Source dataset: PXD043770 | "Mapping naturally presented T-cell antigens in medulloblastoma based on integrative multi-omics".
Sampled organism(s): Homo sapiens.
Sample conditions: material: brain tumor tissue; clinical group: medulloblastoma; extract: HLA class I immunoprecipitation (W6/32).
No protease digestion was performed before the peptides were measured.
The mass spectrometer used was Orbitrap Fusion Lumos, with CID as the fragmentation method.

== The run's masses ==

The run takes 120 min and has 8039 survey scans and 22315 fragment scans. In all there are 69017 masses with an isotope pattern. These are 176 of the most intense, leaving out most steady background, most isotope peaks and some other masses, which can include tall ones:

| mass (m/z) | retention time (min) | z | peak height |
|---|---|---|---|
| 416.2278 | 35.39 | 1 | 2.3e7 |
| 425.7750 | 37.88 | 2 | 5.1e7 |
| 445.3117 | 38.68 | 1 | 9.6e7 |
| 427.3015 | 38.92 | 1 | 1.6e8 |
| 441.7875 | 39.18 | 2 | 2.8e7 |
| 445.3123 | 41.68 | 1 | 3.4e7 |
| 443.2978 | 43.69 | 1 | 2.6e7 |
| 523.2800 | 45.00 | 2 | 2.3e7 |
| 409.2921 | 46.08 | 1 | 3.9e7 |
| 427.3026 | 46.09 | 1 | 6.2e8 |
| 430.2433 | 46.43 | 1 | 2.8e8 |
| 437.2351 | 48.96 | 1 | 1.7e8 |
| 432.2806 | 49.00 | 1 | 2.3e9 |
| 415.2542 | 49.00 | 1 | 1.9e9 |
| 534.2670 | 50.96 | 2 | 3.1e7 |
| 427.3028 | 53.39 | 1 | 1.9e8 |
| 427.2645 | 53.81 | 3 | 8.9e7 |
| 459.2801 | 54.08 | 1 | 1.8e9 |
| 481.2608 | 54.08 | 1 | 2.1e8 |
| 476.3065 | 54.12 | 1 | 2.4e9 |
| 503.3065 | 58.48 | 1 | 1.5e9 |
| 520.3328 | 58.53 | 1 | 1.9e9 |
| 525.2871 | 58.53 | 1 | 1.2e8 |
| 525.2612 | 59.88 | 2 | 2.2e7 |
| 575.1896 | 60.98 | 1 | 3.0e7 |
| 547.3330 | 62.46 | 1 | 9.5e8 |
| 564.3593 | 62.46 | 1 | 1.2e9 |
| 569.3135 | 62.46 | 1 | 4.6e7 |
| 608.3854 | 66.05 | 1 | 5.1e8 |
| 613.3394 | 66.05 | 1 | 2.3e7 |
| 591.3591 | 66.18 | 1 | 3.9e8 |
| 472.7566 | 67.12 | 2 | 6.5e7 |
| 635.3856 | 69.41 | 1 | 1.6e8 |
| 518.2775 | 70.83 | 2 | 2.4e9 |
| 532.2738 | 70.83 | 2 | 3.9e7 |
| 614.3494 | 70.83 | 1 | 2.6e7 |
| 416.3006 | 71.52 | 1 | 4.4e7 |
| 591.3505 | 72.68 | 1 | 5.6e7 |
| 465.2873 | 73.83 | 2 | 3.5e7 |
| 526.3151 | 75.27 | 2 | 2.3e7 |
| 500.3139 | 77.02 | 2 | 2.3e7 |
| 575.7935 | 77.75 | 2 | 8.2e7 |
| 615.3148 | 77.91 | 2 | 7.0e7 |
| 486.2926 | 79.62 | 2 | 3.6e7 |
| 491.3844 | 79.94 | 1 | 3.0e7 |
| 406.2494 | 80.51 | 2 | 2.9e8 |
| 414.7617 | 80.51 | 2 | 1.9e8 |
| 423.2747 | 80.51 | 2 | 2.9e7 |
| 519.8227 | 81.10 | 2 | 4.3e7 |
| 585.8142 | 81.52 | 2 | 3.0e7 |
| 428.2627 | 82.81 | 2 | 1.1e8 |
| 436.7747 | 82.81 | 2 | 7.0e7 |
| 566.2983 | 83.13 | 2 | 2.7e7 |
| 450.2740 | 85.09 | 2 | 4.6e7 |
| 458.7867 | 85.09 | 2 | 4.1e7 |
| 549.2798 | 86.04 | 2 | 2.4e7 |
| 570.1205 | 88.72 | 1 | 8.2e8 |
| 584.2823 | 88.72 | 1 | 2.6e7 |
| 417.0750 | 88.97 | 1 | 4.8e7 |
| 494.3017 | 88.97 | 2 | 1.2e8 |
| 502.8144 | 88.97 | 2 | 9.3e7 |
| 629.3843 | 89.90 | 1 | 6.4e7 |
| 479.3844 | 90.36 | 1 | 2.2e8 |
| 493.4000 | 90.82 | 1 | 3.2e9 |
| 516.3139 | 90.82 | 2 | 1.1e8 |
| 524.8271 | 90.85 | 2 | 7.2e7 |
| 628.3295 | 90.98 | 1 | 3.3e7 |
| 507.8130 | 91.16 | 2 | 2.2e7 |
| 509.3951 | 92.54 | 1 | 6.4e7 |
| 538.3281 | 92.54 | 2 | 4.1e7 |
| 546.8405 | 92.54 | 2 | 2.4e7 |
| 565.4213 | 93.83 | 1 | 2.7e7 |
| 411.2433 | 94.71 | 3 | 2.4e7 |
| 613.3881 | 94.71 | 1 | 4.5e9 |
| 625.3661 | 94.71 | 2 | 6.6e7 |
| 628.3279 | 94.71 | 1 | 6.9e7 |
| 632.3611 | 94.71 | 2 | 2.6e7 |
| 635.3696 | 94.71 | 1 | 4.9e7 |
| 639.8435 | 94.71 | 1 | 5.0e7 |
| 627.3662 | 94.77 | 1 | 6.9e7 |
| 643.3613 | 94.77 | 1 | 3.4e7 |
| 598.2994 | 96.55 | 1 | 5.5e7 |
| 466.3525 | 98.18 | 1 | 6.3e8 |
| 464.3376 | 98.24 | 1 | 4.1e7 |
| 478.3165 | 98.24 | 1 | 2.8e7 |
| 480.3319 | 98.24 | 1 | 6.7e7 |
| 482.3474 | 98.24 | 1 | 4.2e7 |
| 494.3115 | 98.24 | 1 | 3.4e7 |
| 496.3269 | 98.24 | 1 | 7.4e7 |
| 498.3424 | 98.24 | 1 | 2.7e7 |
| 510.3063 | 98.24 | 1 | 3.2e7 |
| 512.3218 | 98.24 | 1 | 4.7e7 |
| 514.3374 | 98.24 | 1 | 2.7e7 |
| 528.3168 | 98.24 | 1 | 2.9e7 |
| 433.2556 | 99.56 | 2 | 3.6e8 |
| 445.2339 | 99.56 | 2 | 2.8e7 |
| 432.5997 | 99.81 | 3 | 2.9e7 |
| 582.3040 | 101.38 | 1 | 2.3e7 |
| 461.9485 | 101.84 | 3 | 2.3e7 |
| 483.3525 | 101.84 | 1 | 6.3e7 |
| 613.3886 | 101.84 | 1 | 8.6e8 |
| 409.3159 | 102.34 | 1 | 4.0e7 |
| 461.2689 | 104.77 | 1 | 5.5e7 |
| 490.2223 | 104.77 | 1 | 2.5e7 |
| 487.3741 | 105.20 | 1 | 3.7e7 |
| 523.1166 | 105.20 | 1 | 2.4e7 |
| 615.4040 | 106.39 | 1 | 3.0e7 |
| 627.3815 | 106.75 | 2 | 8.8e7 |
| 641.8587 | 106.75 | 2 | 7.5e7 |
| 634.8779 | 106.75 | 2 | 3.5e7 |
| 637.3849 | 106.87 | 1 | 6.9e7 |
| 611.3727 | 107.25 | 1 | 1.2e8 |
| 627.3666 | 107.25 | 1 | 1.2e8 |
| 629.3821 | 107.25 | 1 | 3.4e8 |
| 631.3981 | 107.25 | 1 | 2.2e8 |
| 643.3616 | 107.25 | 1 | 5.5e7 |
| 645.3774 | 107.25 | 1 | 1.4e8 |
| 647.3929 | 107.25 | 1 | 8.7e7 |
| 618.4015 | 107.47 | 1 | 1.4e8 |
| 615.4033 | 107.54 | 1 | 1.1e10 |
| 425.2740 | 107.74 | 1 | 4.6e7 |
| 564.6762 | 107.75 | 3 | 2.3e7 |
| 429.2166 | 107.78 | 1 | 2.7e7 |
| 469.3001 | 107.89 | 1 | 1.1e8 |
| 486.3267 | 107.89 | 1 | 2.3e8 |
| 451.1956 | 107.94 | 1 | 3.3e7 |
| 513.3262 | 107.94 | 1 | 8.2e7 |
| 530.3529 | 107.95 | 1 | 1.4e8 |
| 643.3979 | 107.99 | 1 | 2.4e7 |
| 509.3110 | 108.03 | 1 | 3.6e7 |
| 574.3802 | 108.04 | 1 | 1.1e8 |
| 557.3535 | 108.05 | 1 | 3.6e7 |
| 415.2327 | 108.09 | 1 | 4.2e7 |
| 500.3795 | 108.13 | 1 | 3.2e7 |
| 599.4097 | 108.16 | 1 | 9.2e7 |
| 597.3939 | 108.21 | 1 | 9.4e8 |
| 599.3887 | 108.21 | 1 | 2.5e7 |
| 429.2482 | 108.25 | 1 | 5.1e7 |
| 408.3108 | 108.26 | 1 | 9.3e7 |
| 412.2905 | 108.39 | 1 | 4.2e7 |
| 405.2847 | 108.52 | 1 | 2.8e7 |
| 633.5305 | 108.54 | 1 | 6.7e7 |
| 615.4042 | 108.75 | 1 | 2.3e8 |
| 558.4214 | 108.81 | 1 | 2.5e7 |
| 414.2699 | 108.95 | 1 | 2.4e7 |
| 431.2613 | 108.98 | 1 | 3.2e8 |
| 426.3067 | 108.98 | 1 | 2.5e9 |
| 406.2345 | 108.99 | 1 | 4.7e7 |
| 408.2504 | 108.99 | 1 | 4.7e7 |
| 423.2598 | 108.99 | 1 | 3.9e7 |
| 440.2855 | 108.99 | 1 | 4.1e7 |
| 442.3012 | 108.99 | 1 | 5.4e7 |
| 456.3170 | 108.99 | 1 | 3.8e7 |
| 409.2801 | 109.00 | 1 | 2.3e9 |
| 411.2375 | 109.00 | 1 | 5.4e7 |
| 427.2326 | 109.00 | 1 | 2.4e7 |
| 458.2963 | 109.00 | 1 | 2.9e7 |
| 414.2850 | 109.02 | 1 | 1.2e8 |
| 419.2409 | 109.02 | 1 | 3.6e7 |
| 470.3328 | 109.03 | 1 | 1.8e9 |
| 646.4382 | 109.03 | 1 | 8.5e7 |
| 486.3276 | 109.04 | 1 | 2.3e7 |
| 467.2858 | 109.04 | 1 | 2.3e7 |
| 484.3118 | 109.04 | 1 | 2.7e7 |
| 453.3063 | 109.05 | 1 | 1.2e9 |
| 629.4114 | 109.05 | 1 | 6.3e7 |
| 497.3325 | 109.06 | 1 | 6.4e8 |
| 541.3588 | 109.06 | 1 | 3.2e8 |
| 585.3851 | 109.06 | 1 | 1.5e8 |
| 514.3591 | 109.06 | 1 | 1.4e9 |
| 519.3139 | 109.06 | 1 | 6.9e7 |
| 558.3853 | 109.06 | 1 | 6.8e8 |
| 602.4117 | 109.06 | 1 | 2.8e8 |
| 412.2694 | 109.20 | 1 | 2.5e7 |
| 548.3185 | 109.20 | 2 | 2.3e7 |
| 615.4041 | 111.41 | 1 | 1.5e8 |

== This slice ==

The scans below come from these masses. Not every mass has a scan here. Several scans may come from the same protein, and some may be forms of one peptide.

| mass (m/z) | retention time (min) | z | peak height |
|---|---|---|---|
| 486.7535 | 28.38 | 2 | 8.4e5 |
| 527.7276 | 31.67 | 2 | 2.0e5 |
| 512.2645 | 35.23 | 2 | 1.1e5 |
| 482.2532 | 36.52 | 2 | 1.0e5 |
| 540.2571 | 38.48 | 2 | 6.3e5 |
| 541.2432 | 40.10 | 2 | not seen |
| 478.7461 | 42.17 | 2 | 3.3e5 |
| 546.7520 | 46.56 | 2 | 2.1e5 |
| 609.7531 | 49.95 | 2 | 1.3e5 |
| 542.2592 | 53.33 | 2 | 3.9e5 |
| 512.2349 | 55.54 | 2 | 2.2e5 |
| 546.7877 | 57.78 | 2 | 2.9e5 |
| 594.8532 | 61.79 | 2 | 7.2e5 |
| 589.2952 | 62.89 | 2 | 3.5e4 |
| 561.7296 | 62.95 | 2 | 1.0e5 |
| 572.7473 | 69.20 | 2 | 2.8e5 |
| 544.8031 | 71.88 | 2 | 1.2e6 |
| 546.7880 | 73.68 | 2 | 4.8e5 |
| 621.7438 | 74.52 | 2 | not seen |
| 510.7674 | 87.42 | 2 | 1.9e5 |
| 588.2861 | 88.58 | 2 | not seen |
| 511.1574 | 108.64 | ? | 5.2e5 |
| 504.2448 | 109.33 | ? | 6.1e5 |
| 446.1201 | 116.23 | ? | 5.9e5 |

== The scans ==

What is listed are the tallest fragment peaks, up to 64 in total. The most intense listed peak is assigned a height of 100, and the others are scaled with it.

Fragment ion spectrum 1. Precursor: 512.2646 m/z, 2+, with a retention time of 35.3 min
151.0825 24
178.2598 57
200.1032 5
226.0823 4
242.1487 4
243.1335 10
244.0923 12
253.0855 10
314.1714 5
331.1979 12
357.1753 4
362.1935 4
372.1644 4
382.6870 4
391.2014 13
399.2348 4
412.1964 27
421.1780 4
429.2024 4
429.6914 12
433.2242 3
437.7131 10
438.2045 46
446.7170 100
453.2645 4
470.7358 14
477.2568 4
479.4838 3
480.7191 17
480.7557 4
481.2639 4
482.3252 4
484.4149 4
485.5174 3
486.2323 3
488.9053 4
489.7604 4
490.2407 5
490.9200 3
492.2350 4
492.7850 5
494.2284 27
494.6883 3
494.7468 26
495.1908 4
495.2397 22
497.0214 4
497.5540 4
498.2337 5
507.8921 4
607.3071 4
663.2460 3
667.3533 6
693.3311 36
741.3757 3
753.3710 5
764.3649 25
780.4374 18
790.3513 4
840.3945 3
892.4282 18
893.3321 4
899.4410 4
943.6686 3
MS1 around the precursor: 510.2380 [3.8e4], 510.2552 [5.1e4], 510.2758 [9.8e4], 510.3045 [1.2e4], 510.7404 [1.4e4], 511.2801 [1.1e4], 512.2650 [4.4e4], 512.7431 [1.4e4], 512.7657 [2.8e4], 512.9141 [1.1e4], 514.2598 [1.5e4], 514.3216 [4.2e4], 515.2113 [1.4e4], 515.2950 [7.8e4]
Labelled peaks:
- 331.1979: y3
- 667.3533: y6
- 780.4374: y7
- 244.0923: b2
- 357.1753: b3
- 693.3311: b6
- 764.3649: b7
- 382.6870: b7^2
- 892.4282: b8
- 446.7170: b8^2
- 242.1487: y2-18
- 243.1335: y2-17
- 314.1714: y3-17
- 226.0823: b2-18
- 437.7131: b8-18^2
- 438.2045: b8-17^2
- 200.1032: internal-AQ
Putative peptide: NEIHAQAQL (secure, 99%)

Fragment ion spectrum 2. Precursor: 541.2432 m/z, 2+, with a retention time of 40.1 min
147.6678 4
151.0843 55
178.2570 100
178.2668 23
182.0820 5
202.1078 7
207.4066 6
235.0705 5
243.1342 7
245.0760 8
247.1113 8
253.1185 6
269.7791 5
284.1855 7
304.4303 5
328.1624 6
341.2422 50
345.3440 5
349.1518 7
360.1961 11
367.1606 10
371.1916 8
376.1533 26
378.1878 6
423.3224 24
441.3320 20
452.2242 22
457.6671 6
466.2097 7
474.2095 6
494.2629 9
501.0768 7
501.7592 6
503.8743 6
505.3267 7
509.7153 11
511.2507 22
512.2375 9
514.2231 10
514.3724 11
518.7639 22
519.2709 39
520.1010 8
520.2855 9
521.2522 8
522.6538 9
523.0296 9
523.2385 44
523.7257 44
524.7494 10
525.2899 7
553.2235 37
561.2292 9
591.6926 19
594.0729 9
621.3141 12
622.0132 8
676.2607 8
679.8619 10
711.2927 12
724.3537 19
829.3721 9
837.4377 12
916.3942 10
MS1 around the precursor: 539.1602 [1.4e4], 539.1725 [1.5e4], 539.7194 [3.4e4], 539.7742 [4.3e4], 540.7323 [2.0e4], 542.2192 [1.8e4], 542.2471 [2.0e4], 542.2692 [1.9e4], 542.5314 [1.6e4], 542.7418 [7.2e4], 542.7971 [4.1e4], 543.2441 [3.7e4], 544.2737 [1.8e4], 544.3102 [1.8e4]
Labelled peaks:
- 253.1185: y2
- 367.1606: y3
- 553.2235: y5
- 711.2927: y7
- 243.1342: b2
- 371.1916: b3
- 829.3721: b8
- 916.3942: b9
- 349.1518: y3-18
- 511.2507: b5-18
- 512.2375: b5-17
Putative peptide: LEQGTGENSF (probable, 90%)

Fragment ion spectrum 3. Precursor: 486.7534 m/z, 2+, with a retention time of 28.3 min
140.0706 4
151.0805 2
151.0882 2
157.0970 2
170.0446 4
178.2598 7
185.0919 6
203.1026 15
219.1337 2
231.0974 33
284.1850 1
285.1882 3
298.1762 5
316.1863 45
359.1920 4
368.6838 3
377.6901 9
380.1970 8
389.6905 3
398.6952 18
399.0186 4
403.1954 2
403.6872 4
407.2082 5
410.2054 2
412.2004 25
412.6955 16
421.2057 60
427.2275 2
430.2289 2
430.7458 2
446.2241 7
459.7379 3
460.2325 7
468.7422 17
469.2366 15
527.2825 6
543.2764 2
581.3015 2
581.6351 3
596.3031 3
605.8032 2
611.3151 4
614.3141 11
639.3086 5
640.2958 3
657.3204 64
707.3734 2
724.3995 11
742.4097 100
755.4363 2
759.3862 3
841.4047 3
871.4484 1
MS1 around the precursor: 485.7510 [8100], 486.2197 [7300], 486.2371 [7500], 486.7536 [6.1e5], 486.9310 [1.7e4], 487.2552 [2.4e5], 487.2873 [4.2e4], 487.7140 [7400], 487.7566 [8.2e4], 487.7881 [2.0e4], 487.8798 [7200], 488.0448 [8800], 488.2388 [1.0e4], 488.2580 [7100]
Labelled peaks:
- 219.1337: y2
- 316.1863: y3
- 430.2289: y4
- 527.2825: y5
- 614.3141: y6
- 742.4097: y7
- 871.4484: y8
- 231.0974: b2
- 359.1920: b3
- 446.2241: b4
- 543.2764: b5
- 657.3204: b6
- 377.6901: b7^2
- 841.4047: b8
- 421.2057: b8^2
- 298.1762: y3-18
- 596.3031: y6-18
- 724.3995: y7-18
- 427.2275: y8-18^2
- 639.3086: b6-18
- 640.2958: b6-17
- 368.6838: b7-18^2
- 412.2004: b8-18^2
- 412.6955: b8-17^2
- 203.1026: a2
- 157.0970: internal-SP-28
- 185.0919: internal-SP
Putative peptide: TEKSPNPSL (secure, 99%)

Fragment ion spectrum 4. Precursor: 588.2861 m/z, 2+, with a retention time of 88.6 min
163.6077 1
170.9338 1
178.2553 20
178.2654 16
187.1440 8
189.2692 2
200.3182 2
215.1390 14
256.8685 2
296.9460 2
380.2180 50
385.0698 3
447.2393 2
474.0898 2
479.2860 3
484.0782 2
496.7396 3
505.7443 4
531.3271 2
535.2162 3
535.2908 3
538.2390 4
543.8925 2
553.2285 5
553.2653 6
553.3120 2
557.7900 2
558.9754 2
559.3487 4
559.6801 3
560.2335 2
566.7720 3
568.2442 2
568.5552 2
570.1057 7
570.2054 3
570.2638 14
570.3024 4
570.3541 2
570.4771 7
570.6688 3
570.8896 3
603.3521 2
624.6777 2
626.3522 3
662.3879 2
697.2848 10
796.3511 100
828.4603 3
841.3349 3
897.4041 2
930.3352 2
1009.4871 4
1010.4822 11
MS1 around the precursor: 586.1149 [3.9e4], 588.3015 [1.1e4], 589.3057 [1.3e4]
Labelled peaks:
- 380.2180: y3
- 479.2860: y4
- 626.3522: y5
- 697.2848: b5
- 796.3511: b6
- 897.4041: b7
- 1010.4822: b8
- 187.1440: internal-TL-28
- 215.1390: internal-TL
Putative peptide: YEEQFVTLF (secure, 99%)

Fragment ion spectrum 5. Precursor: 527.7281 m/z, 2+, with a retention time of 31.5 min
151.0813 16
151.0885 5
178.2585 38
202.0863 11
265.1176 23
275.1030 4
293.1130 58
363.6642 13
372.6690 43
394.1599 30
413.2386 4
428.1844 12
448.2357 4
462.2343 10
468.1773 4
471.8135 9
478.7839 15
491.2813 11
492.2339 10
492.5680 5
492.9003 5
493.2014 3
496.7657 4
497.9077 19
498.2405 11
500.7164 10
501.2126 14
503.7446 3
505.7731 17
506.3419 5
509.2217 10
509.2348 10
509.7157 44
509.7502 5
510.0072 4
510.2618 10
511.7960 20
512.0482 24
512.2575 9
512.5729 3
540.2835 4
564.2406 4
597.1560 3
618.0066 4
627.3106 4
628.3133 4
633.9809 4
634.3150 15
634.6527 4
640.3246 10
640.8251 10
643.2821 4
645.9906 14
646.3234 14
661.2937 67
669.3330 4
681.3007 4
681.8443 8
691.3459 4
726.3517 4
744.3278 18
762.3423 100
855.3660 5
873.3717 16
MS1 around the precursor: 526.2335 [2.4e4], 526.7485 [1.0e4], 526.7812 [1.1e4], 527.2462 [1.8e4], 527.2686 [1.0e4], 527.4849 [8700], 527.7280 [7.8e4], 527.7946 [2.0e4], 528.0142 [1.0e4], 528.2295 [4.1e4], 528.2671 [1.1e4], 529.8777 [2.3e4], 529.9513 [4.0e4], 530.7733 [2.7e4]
Labelled peaks:
- 493.2014: y4
- 564.2406: y5
- 661.2937: y6
- 762.3423: y7
- 293.1130: b2
- 394.1599: b3
- 873.3717: b8
- 643.2821: y6-18
- 744.3278: y7-18
- 372.6690: y7-18^2
- 275.1030: b2-18
- 681.3007: b6-18
- 855.3660: b8-18
- 428.1844: b8-18^2
- 265.1176: a2
Putative peptide: YETPAHSSY (secure, 99%)

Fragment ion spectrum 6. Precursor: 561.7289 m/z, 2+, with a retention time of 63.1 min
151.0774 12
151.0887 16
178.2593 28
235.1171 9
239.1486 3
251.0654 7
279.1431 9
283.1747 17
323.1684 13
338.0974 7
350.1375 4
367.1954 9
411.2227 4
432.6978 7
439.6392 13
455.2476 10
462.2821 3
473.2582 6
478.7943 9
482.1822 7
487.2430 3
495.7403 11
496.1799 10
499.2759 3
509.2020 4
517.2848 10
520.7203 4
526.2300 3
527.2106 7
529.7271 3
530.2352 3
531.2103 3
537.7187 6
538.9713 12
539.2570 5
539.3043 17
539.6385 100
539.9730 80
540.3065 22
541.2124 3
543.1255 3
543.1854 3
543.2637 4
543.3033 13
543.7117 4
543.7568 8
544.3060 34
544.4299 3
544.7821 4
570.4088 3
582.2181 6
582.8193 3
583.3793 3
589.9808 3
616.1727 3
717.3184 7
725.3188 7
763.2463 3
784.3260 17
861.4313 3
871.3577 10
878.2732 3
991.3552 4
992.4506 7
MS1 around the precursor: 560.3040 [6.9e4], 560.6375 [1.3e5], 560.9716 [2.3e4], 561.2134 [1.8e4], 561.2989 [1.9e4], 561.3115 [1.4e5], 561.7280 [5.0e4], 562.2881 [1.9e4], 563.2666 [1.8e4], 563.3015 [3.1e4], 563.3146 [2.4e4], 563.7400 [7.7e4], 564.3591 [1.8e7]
Labelled peaks: none
Putative peptide: not identified

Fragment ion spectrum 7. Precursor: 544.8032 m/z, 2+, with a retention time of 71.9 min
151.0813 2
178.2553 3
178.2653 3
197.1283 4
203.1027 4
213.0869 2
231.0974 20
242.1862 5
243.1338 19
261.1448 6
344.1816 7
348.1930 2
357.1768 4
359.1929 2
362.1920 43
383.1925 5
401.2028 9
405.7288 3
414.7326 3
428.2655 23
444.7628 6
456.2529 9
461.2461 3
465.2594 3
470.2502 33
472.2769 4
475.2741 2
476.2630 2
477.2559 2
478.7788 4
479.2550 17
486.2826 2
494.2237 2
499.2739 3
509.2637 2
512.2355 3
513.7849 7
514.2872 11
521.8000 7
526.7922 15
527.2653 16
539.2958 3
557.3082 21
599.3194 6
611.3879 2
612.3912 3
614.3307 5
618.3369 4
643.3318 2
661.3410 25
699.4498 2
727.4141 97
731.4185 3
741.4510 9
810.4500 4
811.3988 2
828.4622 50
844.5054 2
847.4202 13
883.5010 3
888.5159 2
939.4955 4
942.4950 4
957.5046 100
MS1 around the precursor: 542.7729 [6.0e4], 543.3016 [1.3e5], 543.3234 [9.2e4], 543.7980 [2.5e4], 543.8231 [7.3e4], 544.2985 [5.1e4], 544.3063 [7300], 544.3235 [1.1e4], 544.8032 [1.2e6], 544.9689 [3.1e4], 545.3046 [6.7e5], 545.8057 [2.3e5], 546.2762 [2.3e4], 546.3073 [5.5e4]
Labelled peaks:
- 261.1448: y2
- 362.1920: y3
- 475.2741: y4
- 661.3410: y6
- 847.4202: y7
- 242.1862: b2
- 428.2655: b3
- 557.3082: b4
- 614.3307: b5
- 727.4141: b6
- 828.4622: b7
- 414.7326: b7^2
- 957.5046: b8
- 479.2550: b8^2
- 243.1338: y2-18
- 344.1816: y3-18
- 514.2872: y5-18
- 643.3318: y6-18
- 942.4950: y8-18
- 539.2958: b4-18
- 810.4500: b7-18
- 405.7288: b7-18^2
- 939.4955: b8-18
- 470.2502: b8-18^2
- 203.1027: internal-TE-28
- 213.0869: internal-TE-18
- 231.0974: internal-TE
- 401.2028: internal-EGLT
Putative peptide: KLWEGLTEL (secure, 99%)

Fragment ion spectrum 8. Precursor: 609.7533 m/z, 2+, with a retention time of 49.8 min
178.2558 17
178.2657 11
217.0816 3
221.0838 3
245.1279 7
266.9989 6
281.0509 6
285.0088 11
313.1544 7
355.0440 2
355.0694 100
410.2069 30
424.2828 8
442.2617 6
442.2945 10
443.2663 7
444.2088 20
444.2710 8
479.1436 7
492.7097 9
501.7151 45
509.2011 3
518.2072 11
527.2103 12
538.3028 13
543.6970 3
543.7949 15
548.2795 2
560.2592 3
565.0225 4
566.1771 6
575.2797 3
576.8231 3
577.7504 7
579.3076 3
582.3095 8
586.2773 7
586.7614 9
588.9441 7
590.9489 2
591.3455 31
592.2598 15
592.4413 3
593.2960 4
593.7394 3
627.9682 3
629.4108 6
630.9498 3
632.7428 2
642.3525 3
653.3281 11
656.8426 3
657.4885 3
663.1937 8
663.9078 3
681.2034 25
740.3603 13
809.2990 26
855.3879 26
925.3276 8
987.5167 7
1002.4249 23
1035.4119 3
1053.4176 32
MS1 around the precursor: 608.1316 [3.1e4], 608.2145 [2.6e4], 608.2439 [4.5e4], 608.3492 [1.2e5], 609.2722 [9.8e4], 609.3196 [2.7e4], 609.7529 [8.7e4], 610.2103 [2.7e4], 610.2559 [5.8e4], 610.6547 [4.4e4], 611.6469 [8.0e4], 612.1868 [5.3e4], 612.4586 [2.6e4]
Labelled peaks:
- 313.1544: y2
- 410.2069: y3
- 538.3028: y4
- 653.3281: y5
- 740.3603: y6
- 855.3879: y7
- 1002.4249: y8
- 501.7151: y8^2
- 217.0816: b2
- 479.1436: b4
- 566.1771: b5
- 681.2034: b6
- 809.2990: b7
- 1053.4176: b9
- 527.2103: b9^2
- 492.7097: y8-18^2
- 663.1937: b6-18
- 1035.4119: b9-18
- 518.2072: b9-18^2
- 577.7504: parent-64^2
- 245.1279: internal-PF
Putative peptide: SEM(ox)DSDKPFF (secure, 99%)

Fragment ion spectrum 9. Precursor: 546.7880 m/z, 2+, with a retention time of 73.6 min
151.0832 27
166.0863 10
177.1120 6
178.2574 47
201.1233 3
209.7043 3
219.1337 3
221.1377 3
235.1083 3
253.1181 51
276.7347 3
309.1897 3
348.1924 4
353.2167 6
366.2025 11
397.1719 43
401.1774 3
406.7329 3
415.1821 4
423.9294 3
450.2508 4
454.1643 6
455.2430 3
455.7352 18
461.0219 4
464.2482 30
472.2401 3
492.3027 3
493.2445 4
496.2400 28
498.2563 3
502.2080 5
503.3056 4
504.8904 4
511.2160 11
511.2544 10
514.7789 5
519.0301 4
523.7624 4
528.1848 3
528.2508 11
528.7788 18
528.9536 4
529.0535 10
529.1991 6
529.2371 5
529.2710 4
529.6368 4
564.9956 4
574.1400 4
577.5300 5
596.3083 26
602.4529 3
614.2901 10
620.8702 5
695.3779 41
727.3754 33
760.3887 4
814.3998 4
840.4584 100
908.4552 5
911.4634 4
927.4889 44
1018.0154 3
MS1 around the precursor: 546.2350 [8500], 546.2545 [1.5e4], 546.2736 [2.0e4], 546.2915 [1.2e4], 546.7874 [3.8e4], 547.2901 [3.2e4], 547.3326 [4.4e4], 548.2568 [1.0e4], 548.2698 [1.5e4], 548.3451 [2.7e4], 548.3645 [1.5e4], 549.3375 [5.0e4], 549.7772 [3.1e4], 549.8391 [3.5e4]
Labelled peaks:
- 166.0863: y1
- 253.1181: y2
- 366.2025: y3
- 401.1774: b3
- 614.2901: b5
- 727.3754: b6
- 840.4584: b7
- 927.4889: b8
- 464.2482: b8^2
- 235.1083: y2-18
- 348.1924: y3-18
- 455.2430: b8-18^2
- 455.7352: b8-17^2
- 201.1233: internal-LS
Putative peptide: DERVNLLSF (secure, 99%)

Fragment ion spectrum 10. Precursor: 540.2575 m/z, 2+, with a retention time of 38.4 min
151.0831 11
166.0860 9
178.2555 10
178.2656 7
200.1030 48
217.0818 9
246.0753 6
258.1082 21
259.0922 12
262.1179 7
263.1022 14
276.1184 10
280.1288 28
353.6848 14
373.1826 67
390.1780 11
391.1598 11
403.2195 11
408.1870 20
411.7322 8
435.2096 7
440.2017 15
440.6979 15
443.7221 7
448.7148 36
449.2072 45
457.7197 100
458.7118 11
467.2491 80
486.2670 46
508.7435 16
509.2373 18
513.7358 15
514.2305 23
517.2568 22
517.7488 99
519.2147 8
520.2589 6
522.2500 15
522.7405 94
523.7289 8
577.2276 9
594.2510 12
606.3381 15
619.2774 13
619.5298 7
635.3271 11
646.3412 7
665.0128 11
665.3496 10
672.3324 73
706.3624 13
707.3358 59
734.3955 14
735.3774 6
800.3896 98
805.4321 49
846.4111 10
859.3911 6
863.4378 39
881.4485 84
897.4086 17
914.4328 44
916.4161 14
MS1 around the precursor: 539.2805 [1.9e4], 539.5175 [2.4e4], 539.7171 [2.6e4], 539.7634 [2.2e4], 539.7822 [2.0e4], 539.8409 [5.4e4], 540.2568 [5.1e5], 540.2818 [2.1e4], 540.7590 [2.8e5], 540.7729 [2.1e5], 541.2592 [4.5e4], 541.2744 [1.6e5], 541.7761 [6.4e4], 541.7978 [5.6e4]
Labelled peaks:
- 166.0860: y1
- 280.1288: y2
- 408.1870: y3
- 594.2510: y5
- 707.3358: y6
- 863.4378: y7
- 217.0818: b2
- 373.1826: b3
- 486.2670: b4
- 672.3324: b6
- 800.3896: b7
- 914.4328: b8
- 457.7197: b8^2
- 262.1179: y2-18
- 263.1022: y2-17
- 390.1780: y3-18
- 391.1598: y3-17
- 519.2147: y4-18
- 577.2276: y5-17
- 846.4111: y7-17
- 897.4086: b8-17
- 448.7148: b8-18^2
- 449.2072: b8-17^2
- 258.1082: internal-EQ
Putative peptide: SERLGEQNF (secure, 99%)

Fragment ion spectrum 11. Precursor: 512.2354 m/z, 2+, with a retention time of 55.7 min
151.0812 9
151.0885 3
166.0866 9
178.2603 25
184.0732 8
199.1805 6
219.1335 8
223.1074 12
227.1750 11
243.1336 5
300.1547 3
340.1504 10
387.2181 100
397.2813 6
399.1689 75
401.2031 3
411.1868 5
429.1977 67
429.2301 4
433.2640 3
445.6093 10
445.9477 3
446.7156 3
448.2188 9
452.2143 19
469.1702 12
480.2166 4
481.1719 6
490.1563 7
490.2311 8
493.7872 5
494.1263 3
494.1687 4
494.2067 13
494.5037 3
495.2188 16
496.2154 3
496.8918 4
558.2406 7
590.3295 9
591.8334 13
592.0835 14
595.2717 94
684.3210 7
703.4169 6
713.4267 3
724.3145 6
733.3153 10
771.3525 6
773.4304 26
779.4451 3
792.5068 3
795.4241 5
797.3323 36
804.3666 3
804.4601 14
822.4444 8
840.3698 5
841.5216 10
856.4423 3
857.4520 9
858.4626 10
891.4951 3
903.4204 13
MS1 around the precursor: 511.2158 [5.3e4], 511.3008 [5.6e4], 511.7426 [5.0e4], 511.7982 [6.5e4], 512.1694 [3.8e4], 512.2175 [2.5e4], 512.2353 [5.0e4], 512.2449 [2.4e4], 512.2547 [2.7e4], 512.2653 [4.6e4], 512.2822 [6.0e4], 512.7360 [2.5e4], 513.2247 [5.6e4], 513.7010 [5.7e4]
Labelled peaks:
- 166.0866: y1
- 340.1504: y3
- 411.1868: y4
- 595.2717: y6
- 724.3145: y7
- 300.1547: b3
- 429.1977: b4
- 684.3210: b7
- 771.3525: b8
- 490.2311: y5-18
- 840.3698: b9-18
- 401.2031: a4
Putative peptide: GEIESPASSF (secure, 99%)

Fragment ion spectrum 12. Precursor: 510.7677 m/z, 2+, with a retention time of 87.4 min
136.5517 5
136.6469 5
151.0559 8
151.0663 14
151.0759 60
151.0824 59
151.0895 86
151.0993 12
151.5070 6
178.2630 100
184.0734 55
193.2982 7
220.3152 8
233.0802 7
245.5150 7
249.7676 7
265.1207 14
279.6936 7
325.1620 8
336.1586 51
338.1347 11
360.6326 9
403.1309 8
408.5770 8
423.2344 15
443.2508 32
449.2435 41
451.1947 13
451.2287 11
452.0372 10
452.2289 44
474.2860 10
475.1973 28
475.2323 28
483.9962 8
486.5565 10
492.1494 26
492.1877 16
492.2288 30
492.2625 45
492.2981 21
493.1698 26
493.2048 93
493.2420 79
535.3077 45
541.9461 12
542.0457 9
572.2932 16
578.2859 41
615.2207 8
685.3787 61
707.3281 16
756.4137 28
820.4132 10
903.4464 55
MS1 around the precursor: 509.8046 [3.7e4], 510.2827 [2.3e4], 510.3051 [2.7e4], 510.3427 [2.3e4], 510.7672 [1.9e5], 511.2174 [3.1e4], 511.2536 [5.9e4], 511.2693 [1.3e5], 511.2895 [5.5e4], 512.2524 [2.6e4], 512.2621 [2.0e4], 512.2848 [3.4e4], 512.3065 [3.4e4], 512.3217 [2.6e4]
Labelled peaks:
- 265.1207: y2
- 336.1586: y3
- 449.2435: y4
- 578.2859: y5
- 707.3281: y6
- 820.4132: y7
- 443.2508: b4
- 572.2932: b5
- 685.3787: b6
- 756.4137: b7
- 903.4464: b8
Putative peptide: SILEELAM(ox)V (secure, 99%)

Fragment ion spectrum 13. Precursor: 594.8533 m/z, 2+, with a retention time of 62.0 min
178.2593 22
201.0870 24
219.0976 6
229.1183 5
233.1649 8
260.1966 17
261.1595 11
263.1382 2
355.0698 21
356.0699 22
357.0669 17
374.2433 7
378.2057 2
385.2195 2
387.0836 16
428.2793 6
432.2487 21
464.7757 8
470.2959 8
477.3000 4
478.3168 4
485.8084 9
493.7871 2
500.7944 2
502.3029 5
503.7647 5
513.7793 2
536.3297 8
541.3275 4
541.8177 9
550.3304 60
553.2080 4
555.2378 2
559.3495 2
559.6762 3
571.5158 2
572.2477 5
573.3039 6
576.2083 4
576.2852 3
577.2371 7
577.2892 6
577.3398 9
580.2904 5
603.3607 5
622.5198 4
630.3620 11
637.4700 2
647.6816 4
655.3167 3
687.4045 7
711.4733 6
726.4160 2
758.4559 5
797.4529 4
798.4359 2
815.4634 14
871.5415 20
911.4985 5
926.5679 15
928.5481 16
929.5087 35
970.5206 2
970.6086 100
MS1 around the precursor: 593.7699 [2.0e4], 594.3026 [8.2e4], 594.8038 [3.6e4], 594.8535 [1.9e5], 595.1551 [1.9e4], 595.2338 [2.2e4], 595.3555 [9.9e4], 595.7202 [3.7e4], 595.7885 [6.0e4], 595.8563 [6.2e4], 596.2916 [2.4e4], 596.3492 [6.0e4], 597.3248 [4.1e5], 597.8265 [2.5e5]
Labelled peaks:
- 219.0976: y2
- 559.3495: y5
- 687.4045: y6
- 815.4634: y7
- 928.5481: y8
- 464.7757: y8^2
- 261.1595: b2
- 374.2433: b3
- 502.3029: b4
- 630.3620: b5
- 758.4559: b6
- 871.5415: b7
- 970.6086: b8
- 485.8084: b8^2
- 550.3304: b9^2
- 201.0870: y2-18
- 797.4529: y7-18
- 798.4359: y7-17
- 477.3000: b8-17^2
- 541.8177: b9-17^2
- 233.1649: a2
- 229.1183: internal-VE
- 385.2195: internal-QQK
- 470.2959: internal-KLVE
Putative peptide: FLIQQKLVEA (secure, 99%)

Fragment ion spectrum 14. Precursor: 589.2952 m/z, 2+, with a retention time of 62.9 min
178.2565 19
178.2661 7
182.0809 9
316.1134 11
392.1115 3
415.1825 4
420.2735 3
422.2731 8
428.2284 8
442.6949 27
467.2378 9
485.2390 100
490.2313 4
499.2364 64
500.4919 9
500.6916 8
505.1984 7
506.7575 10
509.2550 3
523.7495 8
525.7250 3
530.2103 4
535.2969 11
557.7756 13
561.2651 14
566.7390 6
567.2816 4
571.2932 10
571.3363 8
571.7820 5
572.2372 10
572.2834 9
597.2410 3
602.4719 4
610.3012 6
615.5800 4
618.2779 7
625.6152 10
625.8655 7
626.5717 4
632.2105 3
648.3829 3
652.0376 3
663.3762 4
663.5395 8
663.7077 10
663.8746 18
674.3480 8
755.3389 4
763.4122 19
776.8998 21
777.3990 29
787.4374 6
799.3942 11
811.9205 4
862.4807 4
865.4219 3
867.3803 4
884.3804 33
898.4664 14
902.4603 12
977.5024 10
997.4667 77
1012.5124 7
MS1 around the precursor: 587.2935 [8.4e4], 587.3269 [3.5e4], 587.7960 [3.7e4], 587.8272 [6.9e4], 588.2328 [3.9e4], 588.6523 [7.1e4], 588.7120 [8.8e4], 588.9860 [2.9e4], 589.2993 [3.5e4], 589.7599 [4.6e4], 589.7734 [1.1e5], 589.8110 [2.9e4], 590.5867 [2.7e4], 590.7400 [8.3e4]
Labelled peaks:
- 535.2969: y4
- 648.3829: y5
- 763.4122: y6
- 862.4807: y7
- 977.5024: y8
- 316.1134: b3
- 415.1825: b4
- 530.2103: b5
- 799.3942: b7
- 898.4664: b8
- 1012.5124: b9
- 506.7575: b9^2
Putative peptide: AEDVDLRVNF (probable, 90%)
Further peaks fit a co-eluting peptide: M(ox)EDLIHEIY (2+, m/z 589.77): y1 182.0809, b3 392.1115, b4 505.1984, y4 561.2651, b5 618.2779, y5 674.3480, b6 755.3389, y6 787.4374, b7 884.3804, y7 902.4603, b8 997.4667

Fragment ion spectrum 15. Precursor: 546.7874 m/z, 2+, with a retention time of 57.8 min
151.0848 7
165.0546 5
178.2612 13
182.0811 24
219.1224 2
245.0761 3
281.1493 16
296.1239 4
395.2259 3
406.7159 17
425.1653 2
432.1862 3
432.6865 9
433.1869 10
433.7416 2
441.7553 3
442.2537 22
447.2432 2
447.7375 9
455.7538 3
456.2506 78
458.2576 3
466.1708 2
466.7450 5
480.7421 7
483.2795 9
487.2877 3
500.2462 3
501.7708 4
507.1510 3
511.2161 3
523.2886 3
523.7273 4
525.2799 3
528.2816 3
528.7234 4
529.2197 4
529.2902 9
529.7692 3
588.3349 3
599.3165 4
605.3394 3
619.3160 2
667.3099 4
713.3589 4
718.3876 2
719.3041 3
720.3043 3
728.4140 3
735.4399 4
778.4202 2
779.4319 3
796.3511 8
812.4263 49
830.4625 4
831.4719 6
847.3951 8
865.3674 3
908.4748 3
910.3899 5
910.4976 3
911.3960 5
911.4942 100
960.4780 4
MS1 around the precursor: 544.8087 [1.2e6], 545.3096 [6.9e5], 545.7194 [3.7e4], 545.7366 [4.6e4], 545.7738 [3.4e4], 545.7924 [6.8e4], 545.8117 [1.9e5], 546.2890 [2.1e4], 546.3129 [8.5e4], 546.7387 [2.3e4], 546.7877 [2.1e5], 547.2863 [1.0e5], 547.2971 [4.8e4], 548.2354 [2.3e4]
Labelled peaks:
- 182.0811: y1
- 281.1493: y2
- 500.2462: b4
- 599.3165: b5
- 713.3589: b6
- 812.4263: b7
- 406.7159: b7^2
- 911.4942: b8
- 456.2506: b8^2
- 447.2432: b8-18^2
- 447.7375: b8-17^2
Putative peptide: DDIRVNVVY (secure, 99%)

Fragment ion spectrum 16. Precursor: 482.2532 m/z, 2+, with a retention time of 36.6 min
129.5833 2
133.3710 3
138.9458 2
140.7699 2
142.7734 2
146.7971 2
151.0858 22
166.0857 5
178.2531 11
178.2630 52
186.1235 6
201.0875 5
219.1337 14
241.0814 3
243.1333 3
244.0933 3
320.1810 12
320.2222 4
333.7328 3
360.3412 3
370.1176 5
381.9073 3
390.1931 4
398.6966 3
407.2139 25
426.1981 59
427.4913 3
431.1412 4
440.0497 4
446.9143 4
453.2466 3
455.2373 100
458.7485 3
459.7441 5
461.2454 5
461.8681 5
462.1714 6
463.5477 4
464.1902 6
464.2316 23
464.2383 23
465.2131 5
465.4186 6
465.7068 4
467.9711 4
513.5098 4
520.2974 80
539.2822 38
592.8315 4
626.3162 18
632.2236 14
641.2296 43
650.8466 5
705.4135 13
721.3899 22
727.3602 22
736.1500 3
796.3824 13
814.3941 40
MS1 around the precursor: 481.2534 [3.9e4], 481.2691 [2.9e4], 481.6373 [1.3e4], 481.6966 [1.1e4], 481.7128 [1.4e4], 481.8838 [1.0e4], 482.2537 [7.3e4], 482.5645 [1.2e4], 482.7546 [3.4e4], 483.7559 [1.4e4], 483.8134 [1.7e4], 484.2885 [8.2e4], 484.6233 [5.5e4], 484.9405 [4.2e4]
Labelled peaks:
- 219.1337: y2
- 320.1810: y3
- 407.2139: y4
- 520.2974: y5
- 705.4135: y7
- 241.0814: b2-18
- 426.1981: b4-18
- 539.2822: b5-18
- 626.3162: b6-18
- 727.3602: b7-18
- 814.3941: b8-18
- 186.1235: internal-GK
Putative peptide: EEGKISTSL (secure, 99%)

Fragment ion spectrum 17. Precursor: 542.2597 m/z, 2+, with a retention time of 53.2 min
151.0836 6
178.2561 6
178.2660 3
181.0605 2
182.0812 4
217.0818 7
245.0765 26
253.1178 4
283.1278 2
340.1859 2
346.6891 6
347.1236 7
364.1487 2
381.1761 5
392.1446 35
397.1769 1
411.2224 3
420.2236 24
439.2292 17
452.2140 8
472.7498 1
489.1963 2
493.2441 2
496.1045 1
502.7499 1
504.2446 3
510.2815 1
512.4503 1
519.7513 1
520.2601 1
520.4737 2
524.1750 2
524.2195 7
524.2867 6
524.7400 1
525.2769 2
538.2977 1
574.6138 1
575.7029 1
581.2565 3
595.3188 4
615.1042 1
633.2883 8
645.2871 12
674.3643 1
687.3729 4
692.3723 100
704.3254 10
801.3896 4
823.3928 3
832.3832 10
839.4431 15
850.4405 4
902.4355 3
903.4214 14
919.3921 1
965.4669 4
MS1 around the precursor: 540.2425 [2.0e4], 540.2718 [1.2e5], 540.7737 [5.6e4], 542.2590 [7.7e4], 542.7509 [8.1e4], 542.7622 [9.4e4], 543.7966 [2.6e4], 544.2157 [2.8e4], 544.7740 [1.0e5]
Labelled peaks:
- 182.0812: y1
- 283.1278: y2
- 439.2292: y3
- 538.2977: y4
- 595.3188: y5
- 692.3723: y6
- 346.6891: y6^2
- 839.4431: y7
- 420.2236: y7^2
- 245.0765: b2
- 392.1446: b3
- 489.1963: b4
- 645.2871: b6
- 801.3896: b7
- 902.4355: b8
- 674.3643: y6-18
- 411.2224: y7-18^2
- 217.0818: a2
- 364.1487: a3
Putative peptide: DEFPGVRTY (secure, 99%)
Further peaks fit a co-eluting peptide: VEFQEAQAY (2+, m/z 542.75): y2 253.1178, y3 381.1761, y4 452.2140, b4 504.2446, y5 581.2565, b5 633.2883, b6 704.3254, b7 832.3832, b8 903.4214

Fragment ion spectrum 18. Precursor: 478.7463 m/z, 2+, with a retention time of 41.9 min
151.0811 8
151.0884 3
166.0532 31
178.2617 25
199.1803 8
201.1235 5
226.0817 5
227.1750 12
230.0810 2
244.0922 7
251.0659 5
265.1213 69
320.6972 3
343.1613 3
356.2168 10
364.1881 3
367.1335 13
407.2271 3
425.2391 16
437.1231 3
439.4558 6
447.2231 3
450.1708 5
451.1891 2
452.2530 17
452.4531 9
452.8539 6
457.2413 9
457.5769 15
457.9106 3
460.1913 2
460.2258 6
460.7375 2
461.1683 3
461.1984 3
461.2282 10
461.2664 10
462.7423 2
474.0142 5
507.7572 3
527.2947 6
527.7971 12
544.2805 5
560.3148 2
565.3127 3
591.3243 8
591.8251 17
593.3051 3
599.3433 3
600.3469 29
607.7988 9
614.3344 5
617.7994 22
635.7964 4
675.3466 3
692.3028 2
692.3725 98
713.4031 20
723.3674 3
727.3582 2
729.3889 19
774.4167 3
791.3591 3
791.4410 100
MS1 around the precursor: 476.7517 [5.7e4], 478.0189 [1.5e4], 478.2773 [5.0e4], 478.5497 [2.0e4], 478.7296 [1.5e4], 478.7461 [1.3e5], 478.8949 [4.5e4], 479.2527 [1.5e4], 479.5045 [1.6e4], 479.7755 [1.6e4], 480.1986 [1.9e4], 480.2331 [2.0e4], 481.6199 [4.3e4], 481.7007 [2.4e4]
Labelled peaks:
- 166.0532: y1
- 265.1213: y2
- 364.1881: y3
- 614.3344: y5
- 713.4031: y6
- 244.0922: b2
- 343.1613: b3
- 593.3051: b5
- 692.3725: b6
- 791.4410: b7
- 201.1235: y2-64
- 226.0817: b2-18
- 675.3466: b6-17
- 774.4167: b7-17
- 565.3127: a5
Putative peptide: NEVHLVVM(ox) (secure, 99%)

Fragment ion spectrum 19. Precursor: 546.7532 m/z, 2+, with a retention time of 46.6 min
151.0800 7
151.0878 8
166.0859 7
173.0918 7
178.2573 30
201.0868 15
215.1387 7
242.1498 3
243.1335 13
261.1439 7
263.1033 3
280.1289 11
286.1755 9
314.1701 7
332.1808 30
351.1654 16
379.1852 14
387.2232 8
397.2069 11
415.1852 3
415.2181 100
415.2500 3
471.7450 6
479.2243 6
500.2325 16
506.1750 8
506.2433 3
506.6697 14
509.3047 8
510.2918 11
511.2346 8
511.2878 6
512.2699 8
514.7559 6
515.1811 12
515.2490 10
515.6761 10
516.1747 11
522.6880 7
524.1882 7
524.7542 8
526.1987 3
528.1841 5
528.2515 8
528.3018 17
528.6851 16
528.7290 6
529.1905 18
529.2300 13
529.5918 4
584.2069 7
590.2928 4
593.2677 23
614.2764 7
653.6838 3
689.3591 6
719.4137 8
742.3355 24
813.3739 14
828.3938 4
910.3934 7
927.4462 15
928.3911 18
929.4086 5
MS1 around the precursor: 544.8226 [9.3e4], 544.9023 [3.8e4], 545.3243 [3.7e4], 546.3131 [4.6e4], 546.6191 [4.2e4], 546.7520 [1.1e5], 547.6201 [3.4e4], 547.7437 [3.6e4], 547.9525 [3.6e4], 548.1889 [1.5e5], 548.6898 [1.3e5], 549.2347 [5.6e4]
Labelled peaks:
- 166.0859: y1
- 280.1289: y2
- 351.1654: y3
- 479.2243: y4
- 593.2677: y5
- 500.2325: b4
- 614.2764: b5
- 742.3355: b6
- 813.3739: b7
- 263.1033: y2-17
- 910.3934: b8-17
Putative peptide: EELQNQANF (secure, 99%)

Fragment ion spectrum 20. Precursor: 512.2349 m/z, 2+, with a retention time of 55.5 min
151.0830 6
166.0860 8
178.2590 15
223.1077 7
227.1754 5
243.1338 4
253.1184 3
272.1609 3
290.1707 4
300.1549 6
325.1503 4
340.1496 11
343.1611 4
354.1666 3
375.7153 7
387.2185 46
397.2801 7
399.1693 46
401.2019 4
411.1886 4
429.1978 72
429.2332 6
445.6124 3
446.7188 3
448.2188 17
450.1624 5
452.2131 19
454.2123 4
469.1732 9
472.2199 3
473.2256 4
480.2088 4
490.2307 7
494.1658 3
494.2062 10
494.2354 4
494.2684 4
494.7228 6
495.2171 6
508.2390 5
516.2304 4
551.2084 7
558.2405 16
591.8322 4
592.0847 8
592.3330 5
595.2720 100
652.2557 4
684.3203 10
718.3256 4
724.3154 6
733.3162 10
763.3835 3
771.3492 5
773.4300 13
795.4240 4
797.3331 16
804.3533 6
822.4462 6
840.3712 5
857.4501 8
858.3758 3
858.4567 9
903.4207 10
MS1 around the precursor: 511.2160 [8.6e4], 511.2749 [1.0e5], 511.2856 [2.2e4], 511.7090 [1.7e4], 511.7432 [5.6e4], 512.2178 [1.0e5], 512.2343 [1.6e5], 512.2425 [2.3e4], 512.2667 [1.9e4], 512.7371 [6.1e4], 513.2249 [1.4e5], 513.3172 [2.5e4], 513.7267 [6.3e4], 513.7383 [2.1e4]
Same precursor as scan 11 and at about the same time. Recurring here: scan 11's b4, b7, b8, y1, y3, y4, y6 and y7.
Labelled peaks:
- 166.0860: y1
- 253.1184: y2
- 340.1496: y3
- 411.1886: y4
- 508.2390: y5
- 595.2720: y6
- 724.3154: y7
- 300.1549: b3
- 429.1978: b4
- 516.2304: b5
- 684.3203: b7
- 771.3492: b8
- 858.3758: b9
- 490.2307: y5-18
- 840.3712: b9-18
- 272.1609: a3
- 401.2019: a4
- 343.1611: internal-SPAS
Putative peptide: GEIESPASSF (secure, 99%)

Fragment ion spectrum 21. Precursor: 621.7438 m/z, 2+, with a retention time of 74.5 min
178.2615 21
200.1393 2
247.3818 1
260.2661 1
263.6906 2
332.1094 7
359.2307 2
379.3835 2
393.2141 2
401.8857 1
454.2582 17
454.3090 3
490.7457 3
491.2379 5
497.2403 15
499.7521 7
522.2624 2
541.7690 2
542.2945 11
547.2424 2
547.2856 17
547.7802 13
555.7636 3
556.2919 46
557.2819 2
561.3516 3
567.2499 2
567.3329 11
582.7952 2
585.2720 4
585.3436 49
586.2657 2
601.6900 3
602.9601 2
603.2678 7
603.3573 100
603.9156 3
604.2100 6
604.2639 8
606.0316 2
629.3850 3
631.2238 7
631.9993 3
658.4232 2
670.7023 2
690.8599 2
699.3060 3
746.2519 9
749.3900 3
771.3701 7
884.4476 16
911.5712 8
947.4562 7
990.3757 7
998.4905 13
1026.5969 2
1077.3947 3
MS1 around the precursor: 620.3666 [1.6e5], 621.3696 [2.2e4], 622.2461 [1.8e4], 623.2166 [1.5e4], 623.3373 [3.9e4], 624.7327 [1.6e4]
Labelled peaks:
- 497.2403: y4
- 699.3060: y6
- 631.2238: b6
- 746.2519: b7
- 990.3757: b9
- 1077.3947: b10
Putative peptide: SEPDDSDPFSF (probable, 90%)

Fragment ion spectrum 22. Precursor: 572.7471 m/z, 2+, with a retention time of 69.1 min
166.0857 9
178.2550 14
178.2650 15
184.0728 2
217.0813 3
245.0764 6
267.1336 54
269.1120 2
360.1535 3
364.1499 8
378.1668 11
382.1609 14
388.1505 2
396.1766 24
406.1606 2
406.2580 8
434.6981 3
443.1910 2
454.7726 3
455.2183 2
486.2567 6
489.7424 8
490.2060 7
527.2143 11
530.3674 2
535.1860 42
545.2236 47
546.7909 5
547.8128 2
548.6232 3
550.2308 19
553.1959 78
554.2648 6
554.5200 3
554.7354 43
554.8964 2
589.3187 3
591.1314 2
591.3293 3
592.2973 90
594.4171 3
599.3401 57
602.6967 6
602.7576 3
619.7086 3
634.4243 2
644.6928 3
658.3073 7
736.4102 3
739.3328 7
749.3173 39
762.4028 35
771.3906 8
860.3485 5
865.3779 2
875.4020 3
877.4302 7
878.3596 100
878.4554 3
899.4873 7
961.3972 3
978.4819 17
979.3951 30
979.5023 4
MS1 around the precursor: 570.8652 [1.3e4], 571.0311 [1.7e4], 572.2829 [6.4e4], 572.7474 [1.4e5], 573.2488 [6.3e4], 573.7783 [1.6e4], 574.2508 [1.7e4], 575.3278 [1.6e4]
Labelled peaks:
- 166.0857: y1
- 267.1336: y2
- 396.1766: y3
- 592.2973: y5
- 739.3328: y6
- 406.1606: b3
- 553.1959: b4
- 749.3173: b6
- 878.3596: b7
- 388.1505: b3-18
- 535.1860: b4-18
- 860.3485: b7-18
- 961.3972: b8-18
- 378.1668: a3
Putative peptide: EEFM(ox)PVETF (secure, 99%)
Further peaks fit a co-eluting peptide: DEKLLYDTF (2+, m/z 572.28): b2 245.0764, y3 382.1609, b4 486.2567, y4 545.2236, b5 599.3401, y5 658.3073, b6 762.4028, y6 771.3906, b7 877.4302, y7 899.4873, b8 978.4819

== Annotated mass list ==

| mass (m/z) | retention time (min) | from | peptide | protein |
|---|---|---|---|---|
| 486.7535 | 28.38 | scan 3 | TEKSPNPSL | UBR4 |
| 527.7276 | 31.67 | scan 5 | YETPAHSSY | FRMD4B |
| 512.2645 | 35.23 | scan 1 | NEIHAQAQL | UBR4 |
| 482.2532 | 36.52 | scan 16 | EEGKISTSL | XPO1 |
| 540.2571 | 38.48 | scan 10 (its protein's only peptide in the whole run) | SERLGEQNF | COL6A2 (rests on one peptide) |
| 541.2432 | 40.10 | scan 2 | LEQGTGENSF | SP100 |
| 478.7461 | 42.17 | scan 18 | NEVHLVVM(ox) | UBR4 |
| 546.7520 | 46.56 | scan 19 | EELQNQANF | UBR4 |
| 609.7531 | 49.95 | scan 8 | SEM(ox)DSDKPFF | FRMD4B |
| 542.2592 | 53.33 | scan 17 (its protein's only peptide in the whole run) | DEFPGVRTY | ACAN (rests on one peptide) |
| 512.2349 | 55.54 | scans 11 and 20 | GEIESPASSF | ITGB5 |
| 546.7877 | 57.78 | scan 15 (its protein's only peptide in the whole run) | DDIRVNVVY | OR51E1 (rests on one peptide) |
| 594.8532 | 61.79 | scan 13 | FLIQQKLVEA | FRMD4B |
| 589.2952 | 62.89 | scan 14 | AEDVDLRVNF | PKM |
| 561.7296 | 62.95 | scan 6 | unlabelled | - |
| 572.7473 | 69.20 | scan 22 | EEFM(ox)PVETF | UBR4 |
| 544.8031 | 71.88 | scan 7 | KLWEGLTEL | RASGRP2 |
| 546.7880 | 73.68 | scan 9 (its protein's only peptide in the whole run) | DERVNLLSF | ALDH7A1 (rests on one peptide) |
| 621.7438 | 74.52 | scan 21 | SEPDDSDPFSF | NAP1L1 |
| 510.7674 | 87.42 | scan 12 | SILEELAM(ox)V | RASGRP2 |
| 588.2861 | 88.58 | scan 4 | YEEQFVTLF | XPO1 |
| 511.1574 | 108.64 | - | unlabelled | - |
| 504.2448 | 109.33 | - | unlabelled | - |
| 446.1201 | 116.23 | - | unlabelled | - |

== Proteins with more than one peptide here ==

- Scans 1, 3, 18, 19 and 22: 5 peptides of E3 ubiquitin-protein ligase UBR4 (UBR4, Q5T4S7). These scans cover residues 1438-1446, 1797-1805, 3049-3056, 4050-4058 and 5147-5155 of its 5183 residues.
- Scans 4 and 16: 2 peptides of Exportin-1 (XPO1, O14980). These scans cover residues 279-287 and 954-962 of its 1071 residues.
- Scans 5, 8 and 13: 3 peptides of FERM domain-containing protein 4B (FRMD4B, Q9Y2L6). These scans cover residues 507-516, 703-712 and 971-979 of its 1034 residues.
- Scans 7 and 12: 2 peptides of RAS guanyl-releasing protein 2 (RASGRP2, Q7LDG7). These scans cover residues 271-279 and 339-347 of its 609 residues.